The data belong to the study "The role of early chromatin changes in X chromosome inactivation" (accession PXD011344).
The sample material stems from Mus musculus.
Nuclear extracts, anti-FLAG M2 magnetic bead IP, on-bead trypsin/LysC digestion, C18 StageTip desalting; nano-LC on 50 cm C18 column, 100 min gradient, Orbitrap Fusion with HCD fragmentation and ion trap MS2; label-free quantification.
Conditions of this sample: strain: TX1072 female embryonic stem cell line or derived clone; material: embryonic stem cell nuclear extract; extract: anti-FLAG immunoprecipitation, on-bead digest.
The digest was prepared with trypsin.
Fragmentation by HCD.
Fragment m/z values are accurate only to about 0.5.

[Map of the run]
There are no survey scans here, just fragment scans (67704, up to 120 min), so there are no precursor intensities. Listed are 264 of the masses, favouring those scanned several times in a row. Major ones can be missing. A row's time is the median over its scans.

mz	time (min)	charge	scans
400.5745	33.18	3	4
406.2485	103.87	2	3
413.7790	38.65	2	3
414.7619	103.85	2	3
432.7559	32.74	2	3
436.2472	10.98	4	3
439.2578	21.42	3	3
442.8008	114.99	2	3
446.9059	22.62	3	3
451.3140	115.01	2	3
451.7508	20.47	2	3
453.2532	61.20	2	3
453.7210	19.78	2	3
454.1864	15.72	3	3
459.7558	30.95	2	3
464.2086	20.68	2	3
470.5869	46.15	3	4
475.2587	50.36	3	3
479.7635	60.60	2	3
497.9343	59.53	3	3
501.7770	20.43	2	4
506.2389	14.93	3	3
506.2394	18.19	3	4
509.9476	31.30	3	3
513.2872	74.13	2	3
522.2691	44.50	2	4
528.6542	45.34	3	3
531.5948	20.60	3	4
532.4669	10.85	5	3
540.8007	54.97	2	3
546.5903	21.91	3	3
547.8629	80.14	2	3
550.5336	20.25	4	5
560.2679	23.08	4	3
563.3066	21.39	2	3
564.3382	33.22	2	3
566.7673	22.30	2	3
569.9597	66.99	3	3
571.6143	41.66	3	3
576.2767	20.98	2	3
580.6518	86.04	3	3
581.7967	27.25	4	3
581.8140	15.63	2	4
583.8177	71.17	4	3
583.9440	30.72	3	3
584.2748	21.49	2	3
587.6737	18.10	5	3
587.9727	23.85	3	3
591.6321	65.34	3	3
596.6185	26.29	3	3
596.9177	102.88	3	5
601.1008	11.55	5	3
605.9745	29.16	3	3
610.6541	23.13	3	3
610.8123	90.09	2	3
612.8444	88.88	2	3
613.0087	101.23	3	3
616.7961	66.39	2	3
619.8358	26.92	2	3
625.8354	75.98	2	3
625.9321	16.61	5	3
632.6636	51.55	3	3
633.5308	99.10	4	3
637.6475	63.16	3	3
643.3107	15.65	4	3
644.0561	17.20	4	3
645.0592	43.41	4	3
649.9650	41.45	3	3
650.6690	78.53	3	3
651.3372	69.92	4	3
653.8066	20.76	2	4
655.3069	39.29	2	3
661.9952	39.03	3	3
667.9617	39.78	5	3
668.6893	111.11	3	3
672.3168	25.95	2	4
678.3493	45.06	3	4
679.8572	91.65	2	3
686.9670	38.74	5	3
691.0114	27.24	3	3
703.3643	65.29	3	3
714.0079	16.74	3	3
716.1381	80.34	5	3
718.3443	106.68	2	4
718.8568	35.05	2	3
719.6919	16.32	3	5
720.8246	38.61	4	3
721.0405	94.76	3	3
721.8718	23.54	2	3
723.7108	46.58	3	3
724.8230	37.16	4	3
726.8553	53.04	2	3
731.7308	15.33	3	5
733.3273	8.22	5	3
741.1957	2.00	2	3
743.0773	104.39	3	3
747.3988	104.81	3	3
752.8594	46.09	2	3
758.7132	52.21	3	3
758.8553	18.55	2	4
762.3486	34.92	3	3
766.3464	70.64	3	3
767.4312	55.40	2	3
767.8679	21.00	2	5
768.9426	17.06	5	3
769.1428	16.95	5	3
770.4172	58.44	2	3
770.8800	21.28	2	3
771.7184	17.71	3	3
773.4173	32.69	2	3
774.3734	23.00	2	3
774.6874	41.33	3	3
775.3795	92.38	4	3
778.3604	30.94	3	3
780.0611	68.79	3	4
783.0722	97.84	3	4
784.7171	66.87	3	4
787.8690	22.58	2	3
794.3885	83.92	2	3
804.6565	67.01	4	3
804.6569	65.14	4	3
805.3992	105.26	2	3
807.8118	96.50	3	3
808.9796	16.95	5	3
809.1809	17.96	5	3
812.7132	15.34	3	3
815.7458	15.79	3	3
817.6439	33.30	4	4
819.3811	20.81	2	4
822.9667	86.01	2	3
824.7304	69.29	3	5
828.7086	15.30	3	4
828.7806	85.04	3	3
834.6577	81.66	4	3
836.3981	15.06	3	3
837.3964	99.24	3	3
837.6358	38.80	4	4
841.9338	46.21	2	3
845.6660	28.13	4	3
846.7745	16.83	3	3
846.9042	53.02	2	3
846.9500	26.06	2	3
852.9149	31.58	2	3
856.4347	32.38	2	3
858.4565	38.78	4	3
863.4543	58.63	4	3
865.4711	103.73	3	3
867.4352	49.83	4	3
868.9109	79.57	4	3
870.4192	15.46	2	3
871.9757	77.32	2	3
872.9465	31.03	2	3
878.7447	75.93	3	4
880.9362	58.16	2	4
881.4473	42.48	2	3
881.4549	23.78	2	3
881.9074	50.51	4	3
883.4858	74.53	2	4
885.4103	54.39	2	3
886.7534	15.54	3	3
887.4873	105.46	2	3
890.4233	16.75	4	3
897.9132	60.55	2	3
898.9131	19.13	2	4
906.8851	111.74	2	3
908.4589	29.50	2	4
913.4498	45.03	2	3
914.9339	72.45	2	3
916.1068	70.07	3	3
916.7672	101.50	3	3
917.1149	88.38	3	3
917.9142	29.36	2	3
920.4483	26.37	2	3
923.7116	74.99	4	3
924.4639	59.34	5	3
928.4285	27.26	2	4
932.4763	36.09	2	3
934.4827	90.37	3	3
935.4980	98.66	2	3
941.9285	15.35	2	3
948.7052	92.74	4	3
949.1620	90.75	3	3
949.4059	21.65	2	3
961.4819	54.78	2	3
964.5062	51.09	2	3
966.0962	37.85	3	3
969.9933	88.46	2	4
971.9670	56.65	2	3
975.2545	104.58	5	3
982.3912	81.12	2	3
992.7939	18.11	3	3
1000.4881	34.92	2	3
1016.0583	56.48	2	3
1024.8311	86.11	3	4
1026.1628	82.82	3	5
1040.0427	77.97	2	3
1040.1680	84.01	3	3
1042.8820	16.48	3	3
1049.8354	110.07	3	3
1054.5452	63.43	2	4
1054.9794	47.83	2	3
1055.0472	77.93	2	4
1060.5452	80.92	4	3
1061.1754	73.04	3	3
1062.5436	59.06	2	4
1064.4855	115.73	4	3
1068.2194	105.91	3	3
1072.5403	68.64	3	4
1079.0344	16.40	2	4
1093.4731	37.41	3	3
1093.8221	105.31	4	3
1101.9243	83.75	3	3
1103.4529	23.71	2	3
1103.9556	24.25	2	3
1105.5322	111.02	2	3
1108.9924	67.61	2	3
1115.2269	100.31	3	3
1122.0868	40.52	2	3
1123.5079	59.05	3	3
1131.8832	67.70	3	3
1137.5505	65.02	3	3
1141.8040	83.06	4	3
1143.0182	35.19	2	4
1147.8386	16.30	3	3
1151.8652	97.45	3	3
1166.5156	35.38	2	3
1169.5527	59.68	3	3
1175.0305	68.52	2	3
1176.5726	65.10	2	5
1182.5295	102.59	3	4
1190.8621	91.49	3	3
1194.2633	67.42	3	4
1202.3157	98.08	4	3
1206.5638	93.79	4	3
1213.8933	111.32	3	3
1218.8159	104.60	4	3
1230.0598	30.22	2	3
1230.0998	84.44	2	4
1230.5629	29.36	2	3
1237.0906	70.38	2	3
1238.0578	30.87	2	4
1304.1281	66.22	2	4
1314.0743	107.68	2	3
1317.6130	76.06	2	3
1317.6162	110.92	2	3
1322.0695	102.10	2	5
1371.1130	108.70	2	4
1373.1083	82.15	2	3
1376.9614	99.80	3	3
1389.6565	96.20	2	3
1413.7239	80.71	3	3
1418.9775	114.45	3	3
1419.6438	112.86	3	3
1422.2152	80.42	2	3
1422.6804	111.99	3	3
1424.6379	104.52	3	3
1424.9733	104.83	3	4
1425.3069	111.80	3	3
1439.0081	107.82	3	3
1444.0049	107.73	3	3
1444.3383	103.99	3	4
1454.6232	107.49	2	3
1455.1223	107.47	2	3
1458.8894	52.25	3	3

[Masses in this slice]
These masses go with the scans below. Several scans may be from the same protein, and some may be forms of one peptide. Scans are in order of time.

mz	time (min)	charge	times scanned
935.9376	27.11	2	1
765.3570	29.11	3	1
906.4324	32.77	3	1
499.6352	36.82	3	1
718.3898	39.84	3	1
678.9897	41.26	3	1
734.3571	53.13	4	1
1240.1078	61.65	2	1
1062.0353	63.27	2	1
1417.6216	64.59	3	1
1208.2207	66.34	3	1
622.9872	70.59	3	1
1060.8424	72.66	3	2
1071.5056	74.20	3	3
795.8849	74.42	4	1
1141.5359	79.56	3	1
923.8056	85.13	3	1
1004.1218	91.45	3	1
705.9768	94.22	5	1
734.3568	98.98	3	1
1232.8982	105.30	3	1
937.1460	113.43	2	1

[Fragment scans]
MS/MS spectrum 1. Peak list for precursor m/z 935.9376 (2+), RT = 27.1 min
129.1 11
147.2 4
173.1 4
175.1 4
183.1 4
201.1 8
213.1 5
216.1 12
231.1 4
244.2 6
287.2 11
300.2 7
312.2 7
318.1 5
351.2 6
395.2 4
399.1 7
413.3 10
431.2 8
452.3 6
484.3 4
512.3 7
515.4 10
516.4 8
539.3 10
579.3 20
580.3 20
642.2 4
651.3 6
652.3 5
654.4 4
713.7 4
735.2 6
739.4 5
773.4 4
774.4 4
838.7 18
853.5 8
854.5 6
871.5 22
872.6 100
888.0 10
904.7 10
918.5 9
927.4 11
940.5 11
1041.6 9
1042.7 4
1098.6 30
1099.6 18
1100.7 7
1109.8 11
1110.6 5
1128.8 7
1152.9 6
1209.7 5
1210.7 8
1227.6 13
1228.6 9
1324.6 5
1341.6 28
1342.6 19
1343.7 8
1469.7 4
Proposed peptide: LSETVNEGTSNSLSTCTK 0.99
Matched peaks: {"1098.6": "y11", "1341.6": "y13", "1342.6": "y13 isotope", "1099.6": "y11 isotope", "1227.6": "y12", "129.1": "y1-H2O", "940.5": "y9", "413.3": "b4-H2O", "539.3": "y5", "1041.6": "y10", "1228.6": "y12 isotope", "201.1": "b2", "431.2": "b4", "853.5": "y8", "312.2": "b3-H2O", "512.3": "b5-H2O", "351.2": "y3", "452.3": "y4", "739.4": "y7", "652.3": "y6", "1324.6": "y13-NH3", "1209.7": "y12-H2O", "173.1": "a2", "231.1": "y2-NH3", "1042.7": "y10 isotope", "147.2": "y1", "773.4": "b7", "183.1": "b2-H2O"}

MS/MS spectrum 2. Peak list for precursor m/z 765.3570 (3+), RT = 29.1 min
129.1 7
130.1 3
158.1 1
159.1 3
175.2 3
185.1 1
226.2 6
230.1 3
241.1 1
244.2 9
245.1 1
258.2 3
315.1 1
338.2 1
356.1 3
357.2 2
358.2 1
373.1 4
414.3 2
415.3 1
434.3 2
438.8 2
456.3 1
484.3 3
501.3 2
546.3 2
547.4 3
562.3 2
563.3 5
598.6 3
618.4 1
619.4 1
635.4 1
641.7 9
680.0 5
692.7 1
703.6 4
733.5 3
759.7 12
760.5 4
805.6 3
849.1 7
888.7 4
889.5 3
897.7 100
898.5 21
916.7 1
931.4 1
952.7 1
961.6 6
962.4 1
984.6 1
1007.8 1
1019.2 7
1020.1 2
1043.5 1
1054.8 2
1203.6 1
Proposed peptide: WADKPSGSPSFWNRDEASTR 0.99
Matched peaks: {"897.7": "y16(2+)", "759.7": "parent-H2O(3+)", "641.7": "y10(2+) or y17(3+)", "1019.2": "y18(2+)", "849.1": "y15(2+)", "961.6": "y17(2+)", "563.3": "y5", "373.1": "b3", "703.6": "y19(3+)", "733.5": "y12(2+)", "230.1": "a2", "805.6": "y14(2+)", "175.2": "y1", "484.3": "b4-NH3", "1054.8": "y19(2+)", "546.3": "y5-NH3"}

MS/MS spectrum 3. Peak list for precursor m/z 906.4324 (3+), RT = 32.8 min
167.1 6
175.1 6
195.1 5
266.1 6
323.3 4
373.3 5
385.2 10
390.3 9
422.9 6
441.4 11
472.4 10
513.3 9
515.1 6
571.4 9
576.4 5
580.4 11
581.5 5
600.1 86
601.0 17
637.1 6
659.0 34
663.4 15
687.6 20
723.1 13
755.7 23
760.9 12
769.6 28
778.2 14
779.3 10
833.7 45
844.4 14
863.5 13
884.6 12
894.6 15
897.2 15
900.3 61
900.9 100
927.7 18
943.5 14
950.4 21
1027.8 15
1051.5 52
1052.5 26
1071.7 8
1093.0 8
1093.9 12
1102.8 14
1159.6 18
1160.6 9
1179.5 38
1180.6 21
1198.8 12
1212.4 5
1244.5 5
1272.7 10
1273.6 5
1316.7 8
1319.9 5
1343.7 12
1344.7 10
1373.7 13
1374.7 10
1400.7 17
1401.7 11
Proposed peptide: NNRQPYAVSELAGHQTSAESWGTGR isolated at M+1 0.90
Matched peaks: {"900.3": "parent-H2O(3+)", "1051.5": "y10", "833.7": "b15(2+)", "1179.5": "y11", "659.0": "y12(2+)", "769.6": "b14(2+)", "1052.5": "y10 isotope", "950.4": "y9", "1180.6": "y11 isotope", "687.6": "y13(2+)", "927.7": "b17(2+)", "1159.6": "b10", "1400.7": "b13", "663.4": "y6", "1027.8": "b19(2+)", "844.4": "b7 or y16(2+)", "778.2": "y22(3+)", "1102.8": "y21(2+)", "943.5": "b8", "723.1": "y14(2+)", "863.5": "y8", "1373.7": "y13", "1343.7": "b12", "580.4": "b10(2+)", "1401.7": "b13 isotope", "385.2": "b3", "1344.7": "b12 isotope", "472.4": "b8(2+)", "1374.7": "y13 isotope", "1272.7": "b11", "513.3": "b4", "1160.6": "b10 isotope", "390.3": "y4", "1316.7": "y12", "637.1": "b11(2+)", "167.1": "y3(2+)", "175.1": "y1", "422.9": "b7(2+)", "1273.6": "b11 isotope", "576.4": "y5", "373.3": "y4-NH3"}

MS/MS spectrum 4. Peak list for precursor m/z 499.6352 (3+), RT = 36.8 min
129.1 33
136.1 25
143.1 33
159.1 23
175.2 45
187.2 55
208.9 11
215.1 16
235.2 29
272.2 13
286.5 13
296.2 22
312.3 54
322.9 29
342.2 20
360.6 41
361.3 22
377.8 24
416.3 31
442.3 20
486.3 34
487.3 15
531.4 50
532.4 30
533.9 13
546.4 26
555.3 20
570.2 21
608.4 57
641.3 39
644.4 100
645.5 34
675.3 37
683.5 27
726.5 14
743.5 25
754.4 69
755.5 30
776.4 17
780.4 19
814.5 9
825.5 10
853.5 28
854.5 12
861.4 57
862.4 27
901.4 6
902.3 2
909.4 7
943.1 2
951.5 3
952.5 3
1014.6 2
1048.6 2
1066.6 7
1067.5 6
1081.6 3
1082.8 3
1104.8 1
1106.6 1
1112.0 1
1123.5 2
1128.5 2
Proposed peptide: LGRLDQAVLDLKR 0.99
Matched peaks: {"644.4": "y5", "754.4": "b7", "531.4": "y4", "175.2": "y1", "645.5": "y5 isotope", "143.1": "a2", "416.3": "y3", "755.5": "b7 isotope", "322.9": "y5(2+)", "853.5": "b8", "683.5": "b6 or y12-H2O(2+)", "743.5": "y6", "377.8": "b7(2+)", "342.2": "b6(2+)", "555.3": "b5", "726.5": "y6-NH3 or a7", "272.2": "y7(3+)", "854.5": "b8 isotope", "208.9": "y3(2+)", "814.5": "y7", "1081.6": "b10"}

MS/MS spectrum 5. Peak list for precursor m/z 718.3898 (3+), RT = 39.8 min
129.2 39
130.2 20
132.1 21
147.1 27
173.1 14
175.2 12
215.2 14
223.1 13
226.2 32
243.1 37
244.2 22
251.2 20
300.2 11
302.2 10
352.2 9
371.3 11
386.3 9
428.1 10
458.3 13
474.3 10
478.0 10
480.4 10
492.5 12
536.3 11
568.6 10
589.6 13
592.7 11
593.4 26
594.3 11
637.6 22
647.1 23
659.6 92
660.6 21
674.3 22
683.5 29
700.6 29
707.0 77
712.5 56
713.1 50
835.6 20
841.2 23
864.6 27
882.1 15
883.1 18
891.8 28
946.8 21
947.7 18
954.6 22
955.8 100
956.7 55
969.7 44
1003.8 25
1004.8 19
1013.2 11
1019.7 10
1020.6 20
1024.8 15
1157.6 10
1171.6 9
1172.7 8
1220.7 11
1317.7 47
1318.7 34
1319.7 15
Proposed peptide: LEKMINTLILNYCQCLLK 0.75
Matched peaks: {"955.8": "y16(2+)", "707.0": "y6", "712.5": "parent-H2O(3+)", "713.1": "y12(2+)", "129.2": "y1-H2O", "243.1": "b2", "147.1": "y1", "1020.6": "y17(2+)", "882.1": "b15-H2O(2+)", "215.2": "a2", "458.3": "y4-H2O", "371.3": "b3"}

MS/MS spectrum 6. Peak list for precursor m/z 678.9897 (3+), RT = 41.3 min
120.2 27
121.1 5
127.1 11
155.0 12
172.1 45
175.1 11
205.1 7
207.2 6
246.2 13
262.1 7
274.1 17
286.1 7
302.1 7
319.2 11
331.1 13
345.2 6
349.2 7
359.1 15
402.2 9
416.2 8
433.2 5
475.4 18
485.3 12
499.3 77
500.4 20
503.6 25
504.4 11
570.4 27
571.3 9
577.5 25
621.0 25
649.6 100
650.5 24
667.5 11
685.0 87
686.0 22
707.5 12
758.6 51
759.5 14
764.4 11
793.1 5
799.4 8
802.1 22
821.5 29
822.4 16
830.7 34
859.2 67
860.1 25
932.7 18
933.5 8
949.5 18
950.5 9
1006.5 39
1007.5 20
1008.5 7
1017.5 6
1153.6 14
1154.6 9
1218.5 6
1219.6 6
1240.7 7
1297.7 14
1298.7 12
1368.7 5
Proposed peptide: GNFGGSFAGSFGGAGGHAPGVAR 0.99
Matched peaks: {"649.6": "y15(2+)", "685.0": "y16(2+)", "499.3": "y5", "859.2": "y20(2+)", "758.6": "y17(2+)", "172.1": "b2", "1006.5": "y12", "830.7": "y19(2+)", "821.5": "y9", "570.4": "y6", "120.2": "F immonium", "503.6": "y12(2+)", "621.0": "y14(2+)", "577.5": "y13(2+)", "802.1": "y18(2+)", "1007.5": "y12 isotope", "500.4": "y5 isotope", "475.4": "y11(2+)", "949.5": "y11", "932.7": "y21(2+)", "822.4": "y9 isotope", "359.1": "b4-NH3", "1153.6": "y13", "1297.7": "y15", "246.2": "y2", "155.0": "b2-NH3", "707.5": "y7", "1298.7": "y15 isotope", "175.1": "y1", "319.2": "b3", "764.4": "y8", "571.3": "y6 isotope", "1154.6": "y13 isotope", "402.2": "y4", "950.5": "y11 isotope", "416.2": "b5-NH3", "302.1": "b3-NH3", "1240.7": "y14", "345.2": "y3", "793.1": "y18-H2O(2+)", "433.2": "b5", "1368.7": "y16"}

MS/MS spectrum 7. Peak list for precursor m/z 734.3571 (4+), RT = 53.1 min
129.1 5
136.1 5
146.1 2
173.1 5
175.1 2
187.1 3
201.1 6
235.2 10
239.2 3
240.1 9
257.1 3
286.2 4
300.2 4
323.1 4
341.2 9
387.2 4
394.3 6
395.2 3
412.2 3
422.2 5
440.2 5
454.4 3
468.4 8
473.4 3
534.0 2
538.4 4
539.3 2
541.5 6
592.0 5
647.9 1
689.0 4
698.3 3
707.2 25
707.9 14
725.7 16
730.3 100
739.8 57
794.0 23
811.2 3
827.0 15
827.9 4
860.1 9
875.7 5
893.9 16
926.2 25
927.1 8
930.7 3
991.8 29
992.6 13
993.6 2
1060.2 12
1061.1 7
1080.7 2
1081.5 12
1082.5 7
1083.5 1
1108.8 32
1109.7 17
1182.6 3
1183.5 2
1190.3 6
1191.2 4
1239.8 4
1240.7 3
Proposed peptide: QQTVVYPHMTEEDRYEVDQLQGLR 0.99
Matched peaks: {"730.3": "parent-H2O(4+)", "739.8": "y18(3+)", "1108.8": "y18(2+)", "991.8": "y16(2+)", "707.2": "y17(3+)", "926.2": "y15(2+)", "794.0": "y19(3+)", "893.9": "y22(3+)", "827.0": "y20(3+)", "1060.2": "y17(2+)", "860.1": "y21(3+)", "240.1": "b2-NH3", "341.2": "b3-NH3", "1190.3": "y19(2+)", "173.1": "y3(2+)", "440.2": "b4-NH3", "136.1": "Y immonium", "875.7": "y14(2+)", "1239.8": "y20(2+)", "689.0": "y11(2+)", "538.4": "b5-H2O", "257.1": "b2", "473.4": "y4", "239.2": "b2-H2O", "175.1": "y1"}

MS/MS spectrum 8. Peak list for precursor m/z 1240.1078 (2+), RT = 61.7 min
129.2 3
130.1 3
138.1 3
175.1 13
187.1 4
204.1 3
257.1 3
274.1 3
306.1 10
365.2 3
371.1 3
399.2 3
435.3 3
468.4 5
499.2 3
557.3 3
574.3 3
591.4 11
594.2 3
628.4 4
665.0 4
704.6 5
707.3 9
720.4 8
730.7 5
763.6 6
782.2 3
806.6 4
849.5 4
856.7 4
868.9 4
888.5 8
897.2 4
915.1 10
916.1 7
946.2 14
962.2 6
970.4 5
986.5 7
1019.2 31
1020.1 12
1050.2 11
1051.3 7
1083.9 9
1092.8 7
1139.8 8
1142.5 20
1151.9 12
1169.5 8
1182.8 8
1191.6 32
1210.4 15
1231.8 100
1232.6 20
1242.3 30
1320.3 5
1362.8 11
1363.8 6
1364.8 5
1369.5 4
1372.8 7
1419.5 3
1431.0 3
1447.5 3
Proposed peptide: VTLENFYSNLIAQHEEREMR 0.99
Matched peaks: {"1019.2": "y16(2+)", "175.1": "y1", "591.4": "y4", "306.1": "y2", "1083.9": "y17(2+)", "720.4": "y5", "888.5": "y14(2+)", "986.5": "y7", "962.2": "y15(2+)", "763.6": "y12(2+)", "704.6": "b6", "557.3": "b5", "435.3": "y3", "574.3": "y4-NH3"}

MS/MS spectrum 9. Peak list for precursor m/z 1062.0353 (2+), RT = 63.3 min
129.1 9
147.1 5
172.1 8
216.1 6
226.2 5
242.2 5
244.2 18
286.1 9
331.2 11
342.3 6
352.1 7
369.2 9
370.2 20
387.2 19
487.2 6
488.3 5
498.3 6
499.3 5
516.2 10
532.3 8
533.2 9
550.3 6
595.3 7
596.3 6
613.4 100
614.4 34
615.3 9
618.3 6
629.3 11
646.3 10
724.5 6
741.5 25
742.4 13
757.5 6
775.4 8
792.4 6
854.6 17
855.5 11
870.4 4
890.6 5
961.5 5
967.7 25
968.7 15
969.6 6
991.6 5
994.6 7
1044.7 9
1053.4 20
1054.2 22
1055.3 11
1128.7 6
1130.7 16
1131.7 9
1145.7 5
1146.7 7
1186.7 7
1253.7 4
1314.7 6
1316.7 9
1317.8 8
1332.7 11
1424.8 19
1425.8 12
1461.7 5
Proposed peptide: NGNTYLEWYLQKPGQSPK 0.98
Matched peaks: {"613.4": "y6", "614.4": "y6 isotope", "741.5": "y7", "967.7": "y16-H2O(2+)", "370.2": "b4-NH3", "387.2": "b4", "244.2": "y2", "742.4": "y7 isotope", "331.2": "y3", "646.3": "b6-NH3", "516.2": "y5", "286.1": "b3", "369.2": "b4-H2O", "533.2": "b5-NH3", "129.1": "y1-H2O", "532.3": "b5-H2O", "775.4": "b7-NH3", "172.1": "b2", "595.3": "y6-H2O", "550.3": "b5", "1128.7": "y10-NH3", "792.4": "b7", "498.3": "y5-H2O", "1314.7": "y11-NH3", "724.5": "y7-NH3", "961.5": "b8-NH3", "1145.7": "y10", "226.2": "y2-H2O", "147.1": "y1"}

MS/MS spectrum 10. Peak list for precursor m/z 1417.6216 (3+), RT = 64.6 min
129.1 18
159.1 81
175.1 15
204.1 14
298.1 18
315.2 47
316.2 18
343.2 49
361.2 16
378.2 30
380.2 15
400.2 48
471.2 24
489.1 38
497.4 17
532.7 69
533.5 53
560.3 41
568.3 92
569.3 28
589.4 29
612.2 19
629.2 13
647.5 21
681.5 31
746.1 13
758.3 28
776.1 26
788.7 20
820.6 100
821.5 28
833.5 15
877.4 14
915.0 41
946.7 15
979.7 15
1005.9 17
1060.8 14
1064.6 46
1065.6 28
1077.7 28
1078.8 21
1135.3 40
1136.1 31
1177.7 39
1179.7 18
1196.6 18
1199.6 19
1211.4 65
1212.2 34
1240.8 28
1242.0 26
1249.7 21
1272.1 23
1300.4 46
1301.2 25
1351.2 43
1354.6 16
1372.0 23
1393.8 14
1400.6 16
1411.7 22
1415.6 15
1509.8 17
Proposed peptide: SSWQASETEDLSTETTTQDEDEDDEEDLPGTKLPAPAGR 0.99
Matched peaks: {"568.3": "y6", "159.1": "W immonium", "343.2": "b3-H2O", "400.2": "y4", "1064.6": "y11", "1300.4": "y24(2+)", "560.3": "b5", "1135.3": "y21(2+)", "1177.7": "y12", "489.1": "b4", "681.5": "y7", "589.4": "y12(2+)", "1065.6": "y11 isotope", "1077.7": "y20(2+)", "758.3": "b7-H2O", "569.3": "y6 isotope", "776.1": "y15(2+)", "471.2": "y5", "1411.7": "parent-H2O(3+)", "1249.7": "y23(2+)", "361.2": "b3", "833.5": "y16(2+) or y23(3+)", "1415.6": "b25(2+) or y26(2+)", "175.1": "y1 or b2", "877.4": "b8", "629.2": "b6-H2O"}

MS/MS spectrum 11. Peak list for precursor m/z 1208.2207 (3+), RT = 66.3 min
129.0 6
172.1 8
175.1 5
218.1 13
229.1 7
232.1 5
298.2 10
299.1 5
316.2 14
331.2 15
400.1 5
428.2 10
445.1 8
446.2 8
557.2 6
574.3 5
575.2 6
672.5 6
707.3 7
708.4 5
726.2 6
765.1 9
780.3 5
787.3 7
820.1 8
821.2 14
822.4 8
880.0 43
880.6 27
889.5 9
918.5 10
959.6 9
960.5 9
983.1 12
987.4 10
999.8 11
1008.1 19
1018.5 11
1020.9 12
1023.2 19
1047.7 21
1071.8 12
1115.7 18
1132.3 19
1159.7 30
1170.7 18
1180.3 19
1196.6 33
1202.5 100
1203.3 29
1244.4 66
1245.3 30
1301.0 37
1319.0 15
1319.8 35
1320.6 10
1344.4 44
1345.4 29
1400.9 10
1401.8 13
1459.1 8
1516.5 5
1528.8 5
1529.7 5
Proposed peptide: NGGSFEDDLSLGAEANHLHEPDAQVENCNNILAK isolated at M+1 0.50 / NGGSFEDDLSLGAEAN(+0.98)HLHEPDAQVENCNNILAK 0.15 / NGGSFEDDLSLGAEANHLHEPDAQ(+0.98)VENCNNILAK 0.15
Matched peaks, taking the likeliest candidate: {"1244.4": "y23(2+)", "1344.4": "y25(2+)", "1301.0": "y24(2+)", "1047.7": "b20(2+)", "1180.3": "y21(2+) or b23-H2O(2+)", "1023.2": "y18(2+)", "1115.7": "y20(2+)", "331.2": "y3", "316.2": "b4", "218.1": "y2", "983.1": "b19(2+)", "1018.5": "y9", "918.5": "b9-NH3", "298.2": "b4-H2O", "1400.9": "y26(2+)", "889.5": "y8", "765.1": "y14(2+)", "172.1": "b2", "229.1": "b3", "707.3": "b7", "575.2": "b6-NH3", "129.0": "y1-H2O", "672.5": "y6", "574.3": "b6-H2O", "1528.8": "y14", "1529.7": "y14 isotope", "232.1": "b5(2+)"}

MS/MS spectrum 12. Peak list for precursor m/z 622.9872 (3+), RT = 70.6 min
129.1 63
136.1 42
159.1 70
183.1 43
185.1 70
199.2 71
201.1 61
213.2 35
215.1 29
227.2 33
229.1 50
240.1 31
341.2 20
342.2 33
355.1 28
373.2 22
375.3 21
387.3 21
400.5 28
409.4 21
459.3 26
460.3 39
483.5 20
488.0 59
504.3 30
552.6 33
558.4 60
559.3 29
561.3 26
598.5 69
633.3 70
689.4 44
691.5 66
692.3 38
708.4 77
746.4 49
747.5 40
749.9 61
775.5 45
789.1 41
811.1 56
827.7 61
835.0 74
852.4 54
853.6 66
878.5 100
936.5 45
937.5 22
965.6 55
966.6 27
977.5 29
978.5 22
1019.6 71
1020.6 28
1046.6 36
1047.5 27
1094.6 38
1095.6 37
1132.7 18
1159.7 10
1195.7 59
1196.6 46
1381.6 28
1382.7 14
Proposed peptide: LDGTVWTEIDDTKVFK 0.90
Matched peaks: {"159.1": "W immonium", "598.5": "y10(2+)", "691.5": "y11(2+)", "129.1": "y1-H2O", "201.1": "a2", "1195.7": "y10", "965.6": "y8", "852.4": "y7", "229.1": "b2", "1196.6": "y10 isotope", "1094.6": "y9", "504.3": "y4-NH3", "1381.6": "y11", "966.6": "y8 isotope", "387.3": "b4", "375.3": "y3-H2O", "483.5": "y8(2+)", "1382.7": "y11 isotope"}

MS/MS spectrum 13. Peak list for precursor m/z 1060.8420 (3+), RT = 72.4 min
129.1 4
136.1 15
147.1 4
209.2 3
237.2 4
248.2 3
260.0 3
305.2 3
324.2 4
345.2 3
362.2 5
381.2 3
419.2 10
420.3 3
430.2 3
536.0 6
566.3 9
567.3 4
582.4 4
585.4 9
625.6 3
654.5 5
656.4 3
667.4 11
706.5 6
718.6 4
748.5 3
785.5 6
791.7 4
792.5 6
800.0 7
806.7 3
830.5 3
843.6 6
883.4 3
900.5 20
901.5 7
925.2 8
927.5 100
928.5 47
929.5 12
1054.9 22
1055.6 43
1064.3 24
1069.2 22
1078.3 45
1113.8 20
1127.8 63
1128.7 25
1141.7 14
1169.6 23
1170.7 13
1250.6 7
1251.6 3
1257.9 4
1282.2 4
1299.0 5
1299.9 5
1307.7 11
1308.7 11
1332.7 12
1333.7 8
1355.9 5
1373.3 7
Proposed peptide: ISRVEAEDLGVYYCFQGSHVPYTFGGGTK 0.99
Matched peaks: {"927.5": "y9", "1127.8": "b20(2+)", "928.5": "y9 isotope", "1078.3": "b19(2+)", "1169.6": "b11", "1054.9": "parent-H2O(3+)", "1069.2": "b19-H2O(2+)", "900.5": "b8", "136.1": "Y immonium", "1170.7": "b11 isotope", "1332.7": "b12", "1307.7": "y13", "667.4": "y7", "1308.7": "y13 isotope", "419.2": "y5", "585.4": "b5", "566.3": "y6", "925.2": "y17(2+)", "1333.7": "b12 isotope", "901.5": "b8 isotope", "800.0": "b14(2+)", "1250.6": "y12", "536.0": "b10(2+)", "785.5": "b7", "843.6": "y16(2+)", "362.2": "y4", "654.5": "y13(2+)", "129.1": "y1-H2O", "147.1": "y1", "718.6": "y14(2+)", "582.4": "y11(2+)", "748.5": "b13(2+)", "830.5": "y8", "345.2": "y4-NH3", "1251.6": "y12 isotope", "248.2": "y2", "656.4": "b6", "305.2": "y3", "420.3": "y5 isotope", "883.4": "b8-NH3"}

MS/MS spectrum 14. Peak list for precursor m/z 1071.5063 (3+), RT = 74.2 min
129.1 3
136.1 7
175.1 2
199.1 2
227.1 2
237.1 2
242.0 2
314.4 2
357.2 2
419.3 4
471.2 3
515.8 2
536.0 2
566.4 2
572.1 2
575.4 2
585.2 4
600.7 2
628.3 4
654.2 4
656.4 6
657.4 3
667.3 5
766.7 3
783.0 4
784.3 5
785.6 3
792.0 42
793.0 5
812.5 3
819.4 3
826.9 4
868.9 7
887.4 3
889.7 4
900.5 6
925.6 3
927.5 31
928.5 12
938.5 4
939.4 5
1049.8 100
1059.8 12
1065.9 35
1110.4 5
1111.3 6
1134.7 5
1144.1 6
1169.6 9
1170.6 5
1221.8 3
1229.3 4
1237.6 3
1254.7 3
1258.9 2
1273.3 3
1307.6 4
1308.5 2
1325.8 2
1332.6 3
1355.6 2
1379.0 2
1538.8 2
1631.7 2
Relative to scan 13, the neutral mass is about 31.99 Da heavier. Shared peaks include that scan's b8, b11, b12, y5, y6, y7, y9 and y13.
Proposed peptide: ISRVEAEDLGVYYC(+31.99)FQGSHVPYTFGGGTK 0.85
Matched peaks: {"792.0": "y15(2+)", "1065.9": "parent-H2O(3+)", "927.5": "y9", "928.5": "y9 isotope", "1169.6": "b11", "136.1": "Y immonium", "656.4": "b6", "900.5": "b8", "1170.6": "b11 isotope", "1134.7": "b20-H2O(2+)", "667.3": "y7", "783.0": "y15-H2O(2+)", "1307.6": "y13", "889.7": "b15(2+)", "419.3": "y5", "129.1": "y1-H2O", "1332.6": "b12", "812.5": "y8-H2O", "657.4": "b6 isotope", "1308.5": "y13 isotope", "566.4": "y6", "357.2": "b3"}

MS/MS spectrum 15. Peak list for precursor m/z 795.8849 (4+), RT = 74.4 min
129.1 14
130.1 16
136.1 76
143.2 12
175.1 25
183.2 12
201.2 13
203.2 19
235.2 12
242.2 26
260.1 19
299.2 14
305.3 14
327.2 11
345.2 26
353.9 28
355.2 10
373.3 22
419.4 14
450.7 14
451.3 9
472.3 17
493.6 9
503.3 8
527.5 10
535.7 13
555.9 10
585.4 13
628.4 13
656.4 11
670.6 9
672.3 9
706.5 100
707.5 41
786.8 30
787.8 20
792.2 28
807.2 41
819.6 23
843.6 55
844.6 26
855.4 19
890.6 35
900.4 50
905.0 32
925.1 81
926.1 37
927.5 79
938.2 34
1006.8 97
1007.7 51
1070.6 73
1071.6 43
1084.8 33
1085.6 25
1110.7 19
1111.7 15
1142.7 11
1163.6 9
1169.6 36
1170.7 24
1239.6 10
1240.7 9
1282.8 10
The same neutral mass as scan 13, in a different charge state, but 2 min later. The peaks in common include scan 13's b8, b10(2+), b11, y3, y5, y9, y16(2+) and y17(2+).
Proposed peptide: ISRVEAEDLGVYYCFQGSHVPYTFGGGTK 0.99
Matched peaks: {"1006.8": "y18(2+)", "925.1": "y17(2+)", "927.5": "y9", "136.1": "Y immonium", "1070.6": "b10", "843.6": "y16(2+)", "900.4": "b8", "1071.6": "b10 isotope", "1169.6": "b11", "1084.8": "y20(2+)", "792.2": "y15(2+)", "345.2": "y4-NH3", "1170.7": "b11 isotope", "130.1": "y1-NH3", "129.1": "y1-H2O", "450.7": "b8(2+)", "419.4": "y5", "305.3": "y3", "628.4": "a6", "585.4": "b5 or b11(2+)", "535.7": "b10(2+)", "201.2": "b2", "183.2": "b2-H2O", "656.4": "b6", "1163.6": "y11"}

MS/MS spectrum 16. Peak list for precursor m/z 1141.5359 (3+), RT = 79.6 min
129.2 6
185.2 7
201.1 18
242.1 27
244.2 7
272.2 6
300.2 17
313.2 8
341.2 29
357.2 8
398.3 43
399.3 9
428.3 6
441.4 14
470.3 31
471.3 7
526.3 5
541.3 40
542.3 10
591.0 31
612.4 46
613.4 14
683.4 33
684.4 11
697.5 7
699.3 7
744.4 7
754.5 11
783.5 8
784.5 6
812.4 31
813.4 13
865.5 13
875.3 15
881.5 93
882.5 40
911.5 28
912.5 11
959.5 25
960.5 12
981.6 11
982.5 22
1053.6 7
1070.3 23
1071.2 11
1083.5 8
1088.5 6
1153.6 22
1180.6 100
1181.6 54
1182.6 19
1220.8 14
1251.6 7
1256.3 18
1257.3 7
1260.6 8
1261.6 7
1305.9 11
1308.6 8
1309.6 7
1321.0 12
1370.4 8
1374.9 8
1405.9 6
Proposed peptide: (+43.01)-AAGVEAAAEVAATEPKMEEESGAPCVPSGNGAPGPK 0.45
Matched peaks: {"1180.6": "y13", "881.5": "y10", "1181.6": "y13 isotope", "398.3": "y4", "882.5": "y10 isotope", "591.0": "y13(2+)", "1070.3": "y22(2+)", "1256.3": "y26(2+)", "1220.8": "y25(2+)", "441.4": "y10(2+)", "1305.9": "y27(2+)", "399.3": "y4 isotope", "1083.5": "y12", "1370.4": "y28(2+)", "1308.6": "y15", "697.5": "y8", "1309.6": "y15 isotope", "1251.6": "y14", "244.2": "y2", "129.2": "y1-H2O", "1405.9": "y29(2+)", "526.3": "y6"}

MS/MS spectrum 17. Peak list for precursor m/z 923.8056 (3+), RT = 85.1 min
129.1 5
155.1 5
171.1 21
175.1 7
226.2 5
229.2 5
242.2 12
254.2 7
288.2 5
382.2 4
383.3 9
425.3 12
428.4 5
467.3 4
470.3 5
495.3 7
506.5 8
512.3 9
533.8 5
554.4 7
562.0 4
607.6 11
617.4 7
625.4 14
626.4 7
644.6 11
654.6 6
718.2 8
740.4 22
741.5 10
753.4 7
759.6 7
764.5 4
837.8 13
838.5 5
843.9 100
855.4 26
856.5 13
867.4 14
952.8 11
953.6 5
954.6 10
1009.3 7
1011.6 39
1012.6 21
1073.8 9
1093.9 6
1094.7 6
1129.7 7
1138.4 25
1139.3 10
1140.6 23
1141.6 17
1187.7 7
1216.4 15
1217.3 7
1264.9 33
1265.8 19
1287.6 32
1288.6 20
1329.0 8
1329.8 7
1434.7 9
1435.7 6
Proposed peptide: IGAPGVEEIKNNLFFEGVDWEHIR 0.99
Matched peaks: {"843.9": "y21(3+)", "1011.6": "y8", "1264.9": "y21(2+)", "1287.6": "y10", "855.4": "y6", "1138.4": "y18(2+)", "1140.6": "y9", "740.4": "y5", "171.1": "b2", "1012.6": "y8 isotope", "1288.6": "y10 isotope", "1141.6": "y9 isotope", "1216.4": "y20(2+)", "867.4": "y22(3+)", "856.5": "y6 isotope", "242.2": "b3", "425.3": "y3", "952.8": "y15(2+)", "644.6": "y10(2+)", "741.5": "y5 isotope", "954.6": "y7", "1073.8": "y17(2+)", "1434.7": "y11", "1329.0": "y23(2+)", "506.5": "y8(2+)", "1009.3": "y16(2+)", "753.4": "b8", "175.1": "y1", "495.3": "b6", "554.4": "y4", "1187.7": "y19(2+)", "1435.7": "y11 isotope", "288.2": "y2", "428.4": "y6(2+)", "467.3": "a6"}

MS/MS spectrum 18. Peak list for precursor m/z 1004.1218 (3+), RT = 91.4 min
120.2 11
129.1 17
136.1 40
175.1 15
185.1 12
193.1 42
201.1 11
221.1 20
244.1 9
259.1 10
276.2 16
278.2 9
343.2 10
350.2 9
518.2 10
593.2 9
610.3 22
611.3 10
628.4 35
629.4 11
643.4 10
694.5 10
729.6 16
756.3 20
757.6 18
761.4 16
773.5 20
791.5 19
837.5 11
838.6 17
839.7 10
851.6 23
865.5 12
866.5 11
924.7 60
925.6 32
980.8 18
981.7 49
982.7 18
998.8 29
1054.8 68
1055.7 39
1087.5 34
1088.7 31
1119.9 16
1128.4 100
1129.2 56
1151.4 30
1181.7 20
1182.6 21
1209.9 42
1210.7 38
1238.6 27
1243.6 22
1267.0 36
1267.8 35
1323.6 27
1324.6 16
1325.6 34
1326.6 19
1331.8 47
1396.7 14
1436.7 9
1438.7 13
Proposed peptide: GYEENYFFIFREGDGVYYNELETR 0.99
Matched peaks: {"1128.4": "y18(2+)", "1054.8": "y17(2+)", "924.7": "y15(2+) or y7", "193.1": "a2", "1209.9": "y19(2+)", "136.1": "Y immonium", "1267.0": "y20(2+)", "1087.5": "y8", "1243.6": "y10", "1182.6": "b19(2+)", "756.3": "b6", "221.1": "b2", "276.2": "y2", "761.4": "y6", "175.1": "y1", "1438.7": "a11", "120.2": "F immonium", "518.2": "y4", "350.2": "b3", "593.2": "b5"}

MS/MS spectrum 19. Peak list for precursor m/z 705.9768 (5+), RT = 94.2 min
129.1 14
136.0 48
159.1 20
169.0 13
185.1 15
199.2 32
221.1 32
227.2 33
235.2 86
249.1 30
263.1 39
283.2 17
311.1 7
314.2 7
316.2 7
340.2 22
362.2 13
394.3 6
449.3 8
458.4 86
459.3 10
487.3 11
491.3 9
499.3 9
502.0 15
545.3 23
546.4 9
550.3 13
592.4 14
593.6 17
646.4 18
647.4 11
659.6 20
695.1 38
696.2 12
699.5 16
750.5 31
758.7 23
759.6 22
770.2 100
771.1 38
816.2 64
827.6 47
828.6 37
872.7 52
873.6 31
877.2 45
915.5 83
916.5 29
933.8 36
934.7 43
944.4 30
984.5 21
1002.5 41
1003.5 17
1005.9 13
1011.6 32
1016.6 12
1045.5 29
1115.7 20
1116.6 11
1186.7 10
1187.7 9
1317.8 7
Proposed peptide: YVMTTTTLERTEGLSVLNQAMAVIKEKIEEK 0.90
Matched peaks: {"235.2": "a2", "816.2": "y14(2+)", "872.7": "y15(2+) or y23(3+)", "136.0": "Y immonium", "263.1": "b2", "1011.6": "y27(3+)", "1115.7": "y9", "659.6": "y11(2+)", "646.4": "y5", "129.1": "y1-H2O", "1016.6": "y8", "1116.6": "y9 isotope", "1186.7": "y10", "1187.7": "y10 isotope", "1317.8": "y11", "394.3": "b3"}

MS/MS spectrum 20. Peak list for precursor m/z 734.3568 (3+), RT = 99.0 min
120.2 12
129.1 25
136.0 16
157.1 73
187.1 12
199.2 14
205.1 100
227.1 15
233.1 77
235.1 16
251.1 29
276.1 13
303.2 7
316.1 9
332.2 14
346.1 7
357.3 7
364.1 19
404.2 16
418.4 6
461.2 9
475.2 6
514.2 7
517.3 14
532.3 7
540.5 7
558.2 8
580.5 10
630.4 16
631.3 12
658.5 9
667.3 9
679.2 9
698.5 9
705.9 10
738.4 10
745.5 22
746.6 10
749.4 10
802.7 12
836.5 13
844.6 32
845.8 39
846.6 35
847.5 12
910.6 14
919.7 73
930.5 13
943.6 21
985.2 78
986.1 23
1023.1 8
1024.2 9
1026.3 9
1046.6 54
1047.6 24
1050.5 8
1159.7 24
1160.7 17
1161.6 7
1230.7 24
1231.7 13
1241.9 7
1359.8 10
Proposed peptide: TMMFSEDEALCVVDLLKEK 0.99
Matched peaks: {"205.1": "a2", "985.2": "y17(2+)", "233.1": "b2", "919.7": "y16(2+)", "1046.6": "y9", "845.8": "y15(2+)", "844.6": "y7", "129.1": "y1-H2O", "1159.7": "y10", "1230.7": "y11", "1047.6": "y9 isotope", "745.5": "y6", "943.6": "y8", "364.1": "b3", "1160.7": "y10 isotope", "630.4": "y5", "404.2": "y3", "517.3": "y4", "910.6": "y16-H2O(2+)", "1231.7": "y11 isotope", "276.1": "y2", "802.7": "y14(2+)", "120.2": "F immonium", "1359.8": "y12", "746.6": "y6 isotope", "580.5": "y10(2+)", "679.2": "b12(2+)", "1050.5": "y18(2+)", "346.1": "b3-H2O"}

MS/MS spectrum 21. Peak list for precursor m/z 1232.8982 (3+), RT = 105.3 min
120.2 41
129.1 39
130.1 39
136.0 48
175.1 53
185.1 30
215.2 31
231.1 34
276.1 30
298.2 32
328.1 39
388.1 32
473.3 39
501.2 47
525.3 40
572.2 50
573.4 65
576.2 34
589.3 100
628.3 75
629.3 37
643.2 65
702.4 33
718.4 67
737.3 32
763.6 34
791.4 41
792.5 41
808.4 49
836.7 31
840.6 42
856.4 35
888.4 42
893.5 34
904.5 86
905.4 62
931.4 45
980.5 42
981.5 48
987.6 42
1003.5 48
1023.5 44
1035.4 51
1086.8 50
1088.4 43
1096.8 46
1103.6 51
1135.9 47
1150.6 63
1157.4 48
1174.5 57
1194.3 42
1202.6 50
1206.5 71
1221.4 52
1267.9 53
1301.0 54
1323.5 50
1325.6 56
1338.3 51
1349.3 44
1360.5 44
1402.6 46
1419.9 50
Proposed peptide: HAQGGMWYGVDINNENIADNFQAFVWEPAM(+15.99)VR isolated at M+1 0.65 / HAQGGMWYGVDINNENIADNFQAFVW(+15.99)EPAMVR isolated at M+1 0.10
Matched peaks, taking the likeliest candidate: {"589.3": "y5", "904.5": "y7", "718.4": "y6", "1150.6": "y9", "905.4": "y7 isotope", "175.1": "y1", "1202.6": "b11", "1003.5": "y8", "136.0": "Y immonium", "931.4": "b8", "120.2": "F immonium"}

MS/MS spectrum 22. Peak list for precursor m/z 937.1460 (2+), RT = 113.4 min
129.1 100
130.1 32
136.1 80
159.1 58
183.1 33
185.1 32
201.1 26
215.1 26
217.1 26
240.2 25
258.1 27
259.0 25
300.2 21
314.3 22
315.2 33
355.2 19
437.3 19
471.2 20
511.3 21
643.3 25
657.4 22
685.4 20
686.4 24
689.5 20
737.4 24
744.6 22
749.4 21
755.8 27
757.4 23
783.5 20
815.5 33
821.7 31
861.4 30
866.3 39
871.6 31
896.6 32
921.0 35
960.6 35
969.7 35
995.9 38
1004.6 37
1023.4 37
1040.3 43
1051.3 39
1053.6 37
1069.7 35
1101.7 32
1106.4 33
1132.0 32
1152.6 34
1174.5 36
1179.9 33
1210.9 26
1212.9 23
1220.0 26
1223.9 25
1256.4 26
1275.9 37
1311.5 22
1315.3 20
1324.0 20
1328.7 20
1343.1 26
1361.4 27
Proposed peptide: no reliable match

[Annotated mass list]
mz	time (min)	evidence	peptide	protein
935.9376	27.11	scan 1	LSETVNEGTSNSLSTCTK	Ankrd17
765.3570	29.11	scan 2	WADKPSGSPSFWNRDEASTR	Gprasp1
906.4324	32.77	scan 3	NNRQPYAVSELAGHQTSAESWGTGR isolated at M+1	Rpl4
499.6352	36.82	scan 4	LGRLDQAVLDLKR	Unc45a
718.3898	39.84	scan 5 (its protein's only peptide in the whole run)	LEKMINTLILNYCQCLLK (uncertain)	Aipl1, if the peptide is right (rests on one peptide)
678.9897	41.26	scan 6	GNFGGSFAGSFGGAGGHAPGVAR	Hnrnpm
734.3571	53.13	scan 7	QQTVVYPHMTEEDRYEVDQLQGLR	Itprid2
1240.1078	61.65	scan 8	VTLENFYSNLIAQHEEREMR	Stk38
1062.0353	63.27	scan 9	NGNTYLEWYLQKPGQSPK	IgE L chain kappa (A0A0D5ZY64)
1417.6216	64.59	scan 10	SSWQASETEDLSTETTTQDEDEDDEEDLPGTKLPAPAGR	Itprid2
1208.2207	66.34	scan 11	NGGSFEDDLSLGAEANHLHEPDAQVENCNNILAK isolated at M+1 (modification uncertain)	Itprid2
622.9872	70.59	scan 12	LDGTVWTEIDDTKVFK	Daam1
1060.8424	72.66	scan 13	ISRVEAEDLGVYYCFQGSHVPYTFGGGTK	a variant or close relative of IgE L chain kappa (A0A0D5ZY64)
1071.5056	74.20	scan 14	ISRVEAEDLGVYYC(+31.99)FQGSHVPYTFGGGTK	a variant or close relative of IgE L chain kappa (A0A0D5ZY64)
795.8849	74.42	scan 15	ISRVEAEDLGVYYCFQGSHVPYTFGGGTK	a variant or close relative of IgE L chain kappa (A0A0D5ZY64)
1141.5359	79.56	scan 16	(+43.01)-AAGVEAAAEVAATEPKMEEESGAPCVPSGNGAPGPK (only a guess)	Hnrnpm, if the peptide is right
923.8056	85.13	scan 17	IGAPGVEEIKNNLFFEGVDWEHIR	Stk38
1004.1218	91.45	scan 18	GYEENYFFIFREGDGVYYNELETR	Paf1
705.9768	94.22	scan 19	YVMTTTTLERTEGLSVLNQAMAVIKEKIEEK	Eif2s1
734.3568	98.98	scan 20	TMMFSEDEALCVVDLLKEK	Ktn1
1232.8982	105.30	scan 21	HAQGGMWYGVDINNENIADNFQAFVWEPAM(+15.99)VR isolated at M+1 (uncertain)	Cct7, if the peptide is right
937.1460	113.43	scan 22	no label	-

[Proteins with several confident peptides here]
- Scans 7, 10 and 11: 3 peptides of Protein ITPRID2 (Itprid2, Q922B9). These scans cover residues 30-68, 106-139 and 981-1004 of its 1252 residues.
- Scans 8 and 17: 2 peptides of Serine/threonine-protein kinase 38 (Stk38, Q91VJ4). These scans cover residues 25-44 and 368-391 of its 465 residues.
- Scans 9, 13, 14 and 15: 2 peptides of IgE L chain kappa (A0A0D5ZY64) or of its close relatives.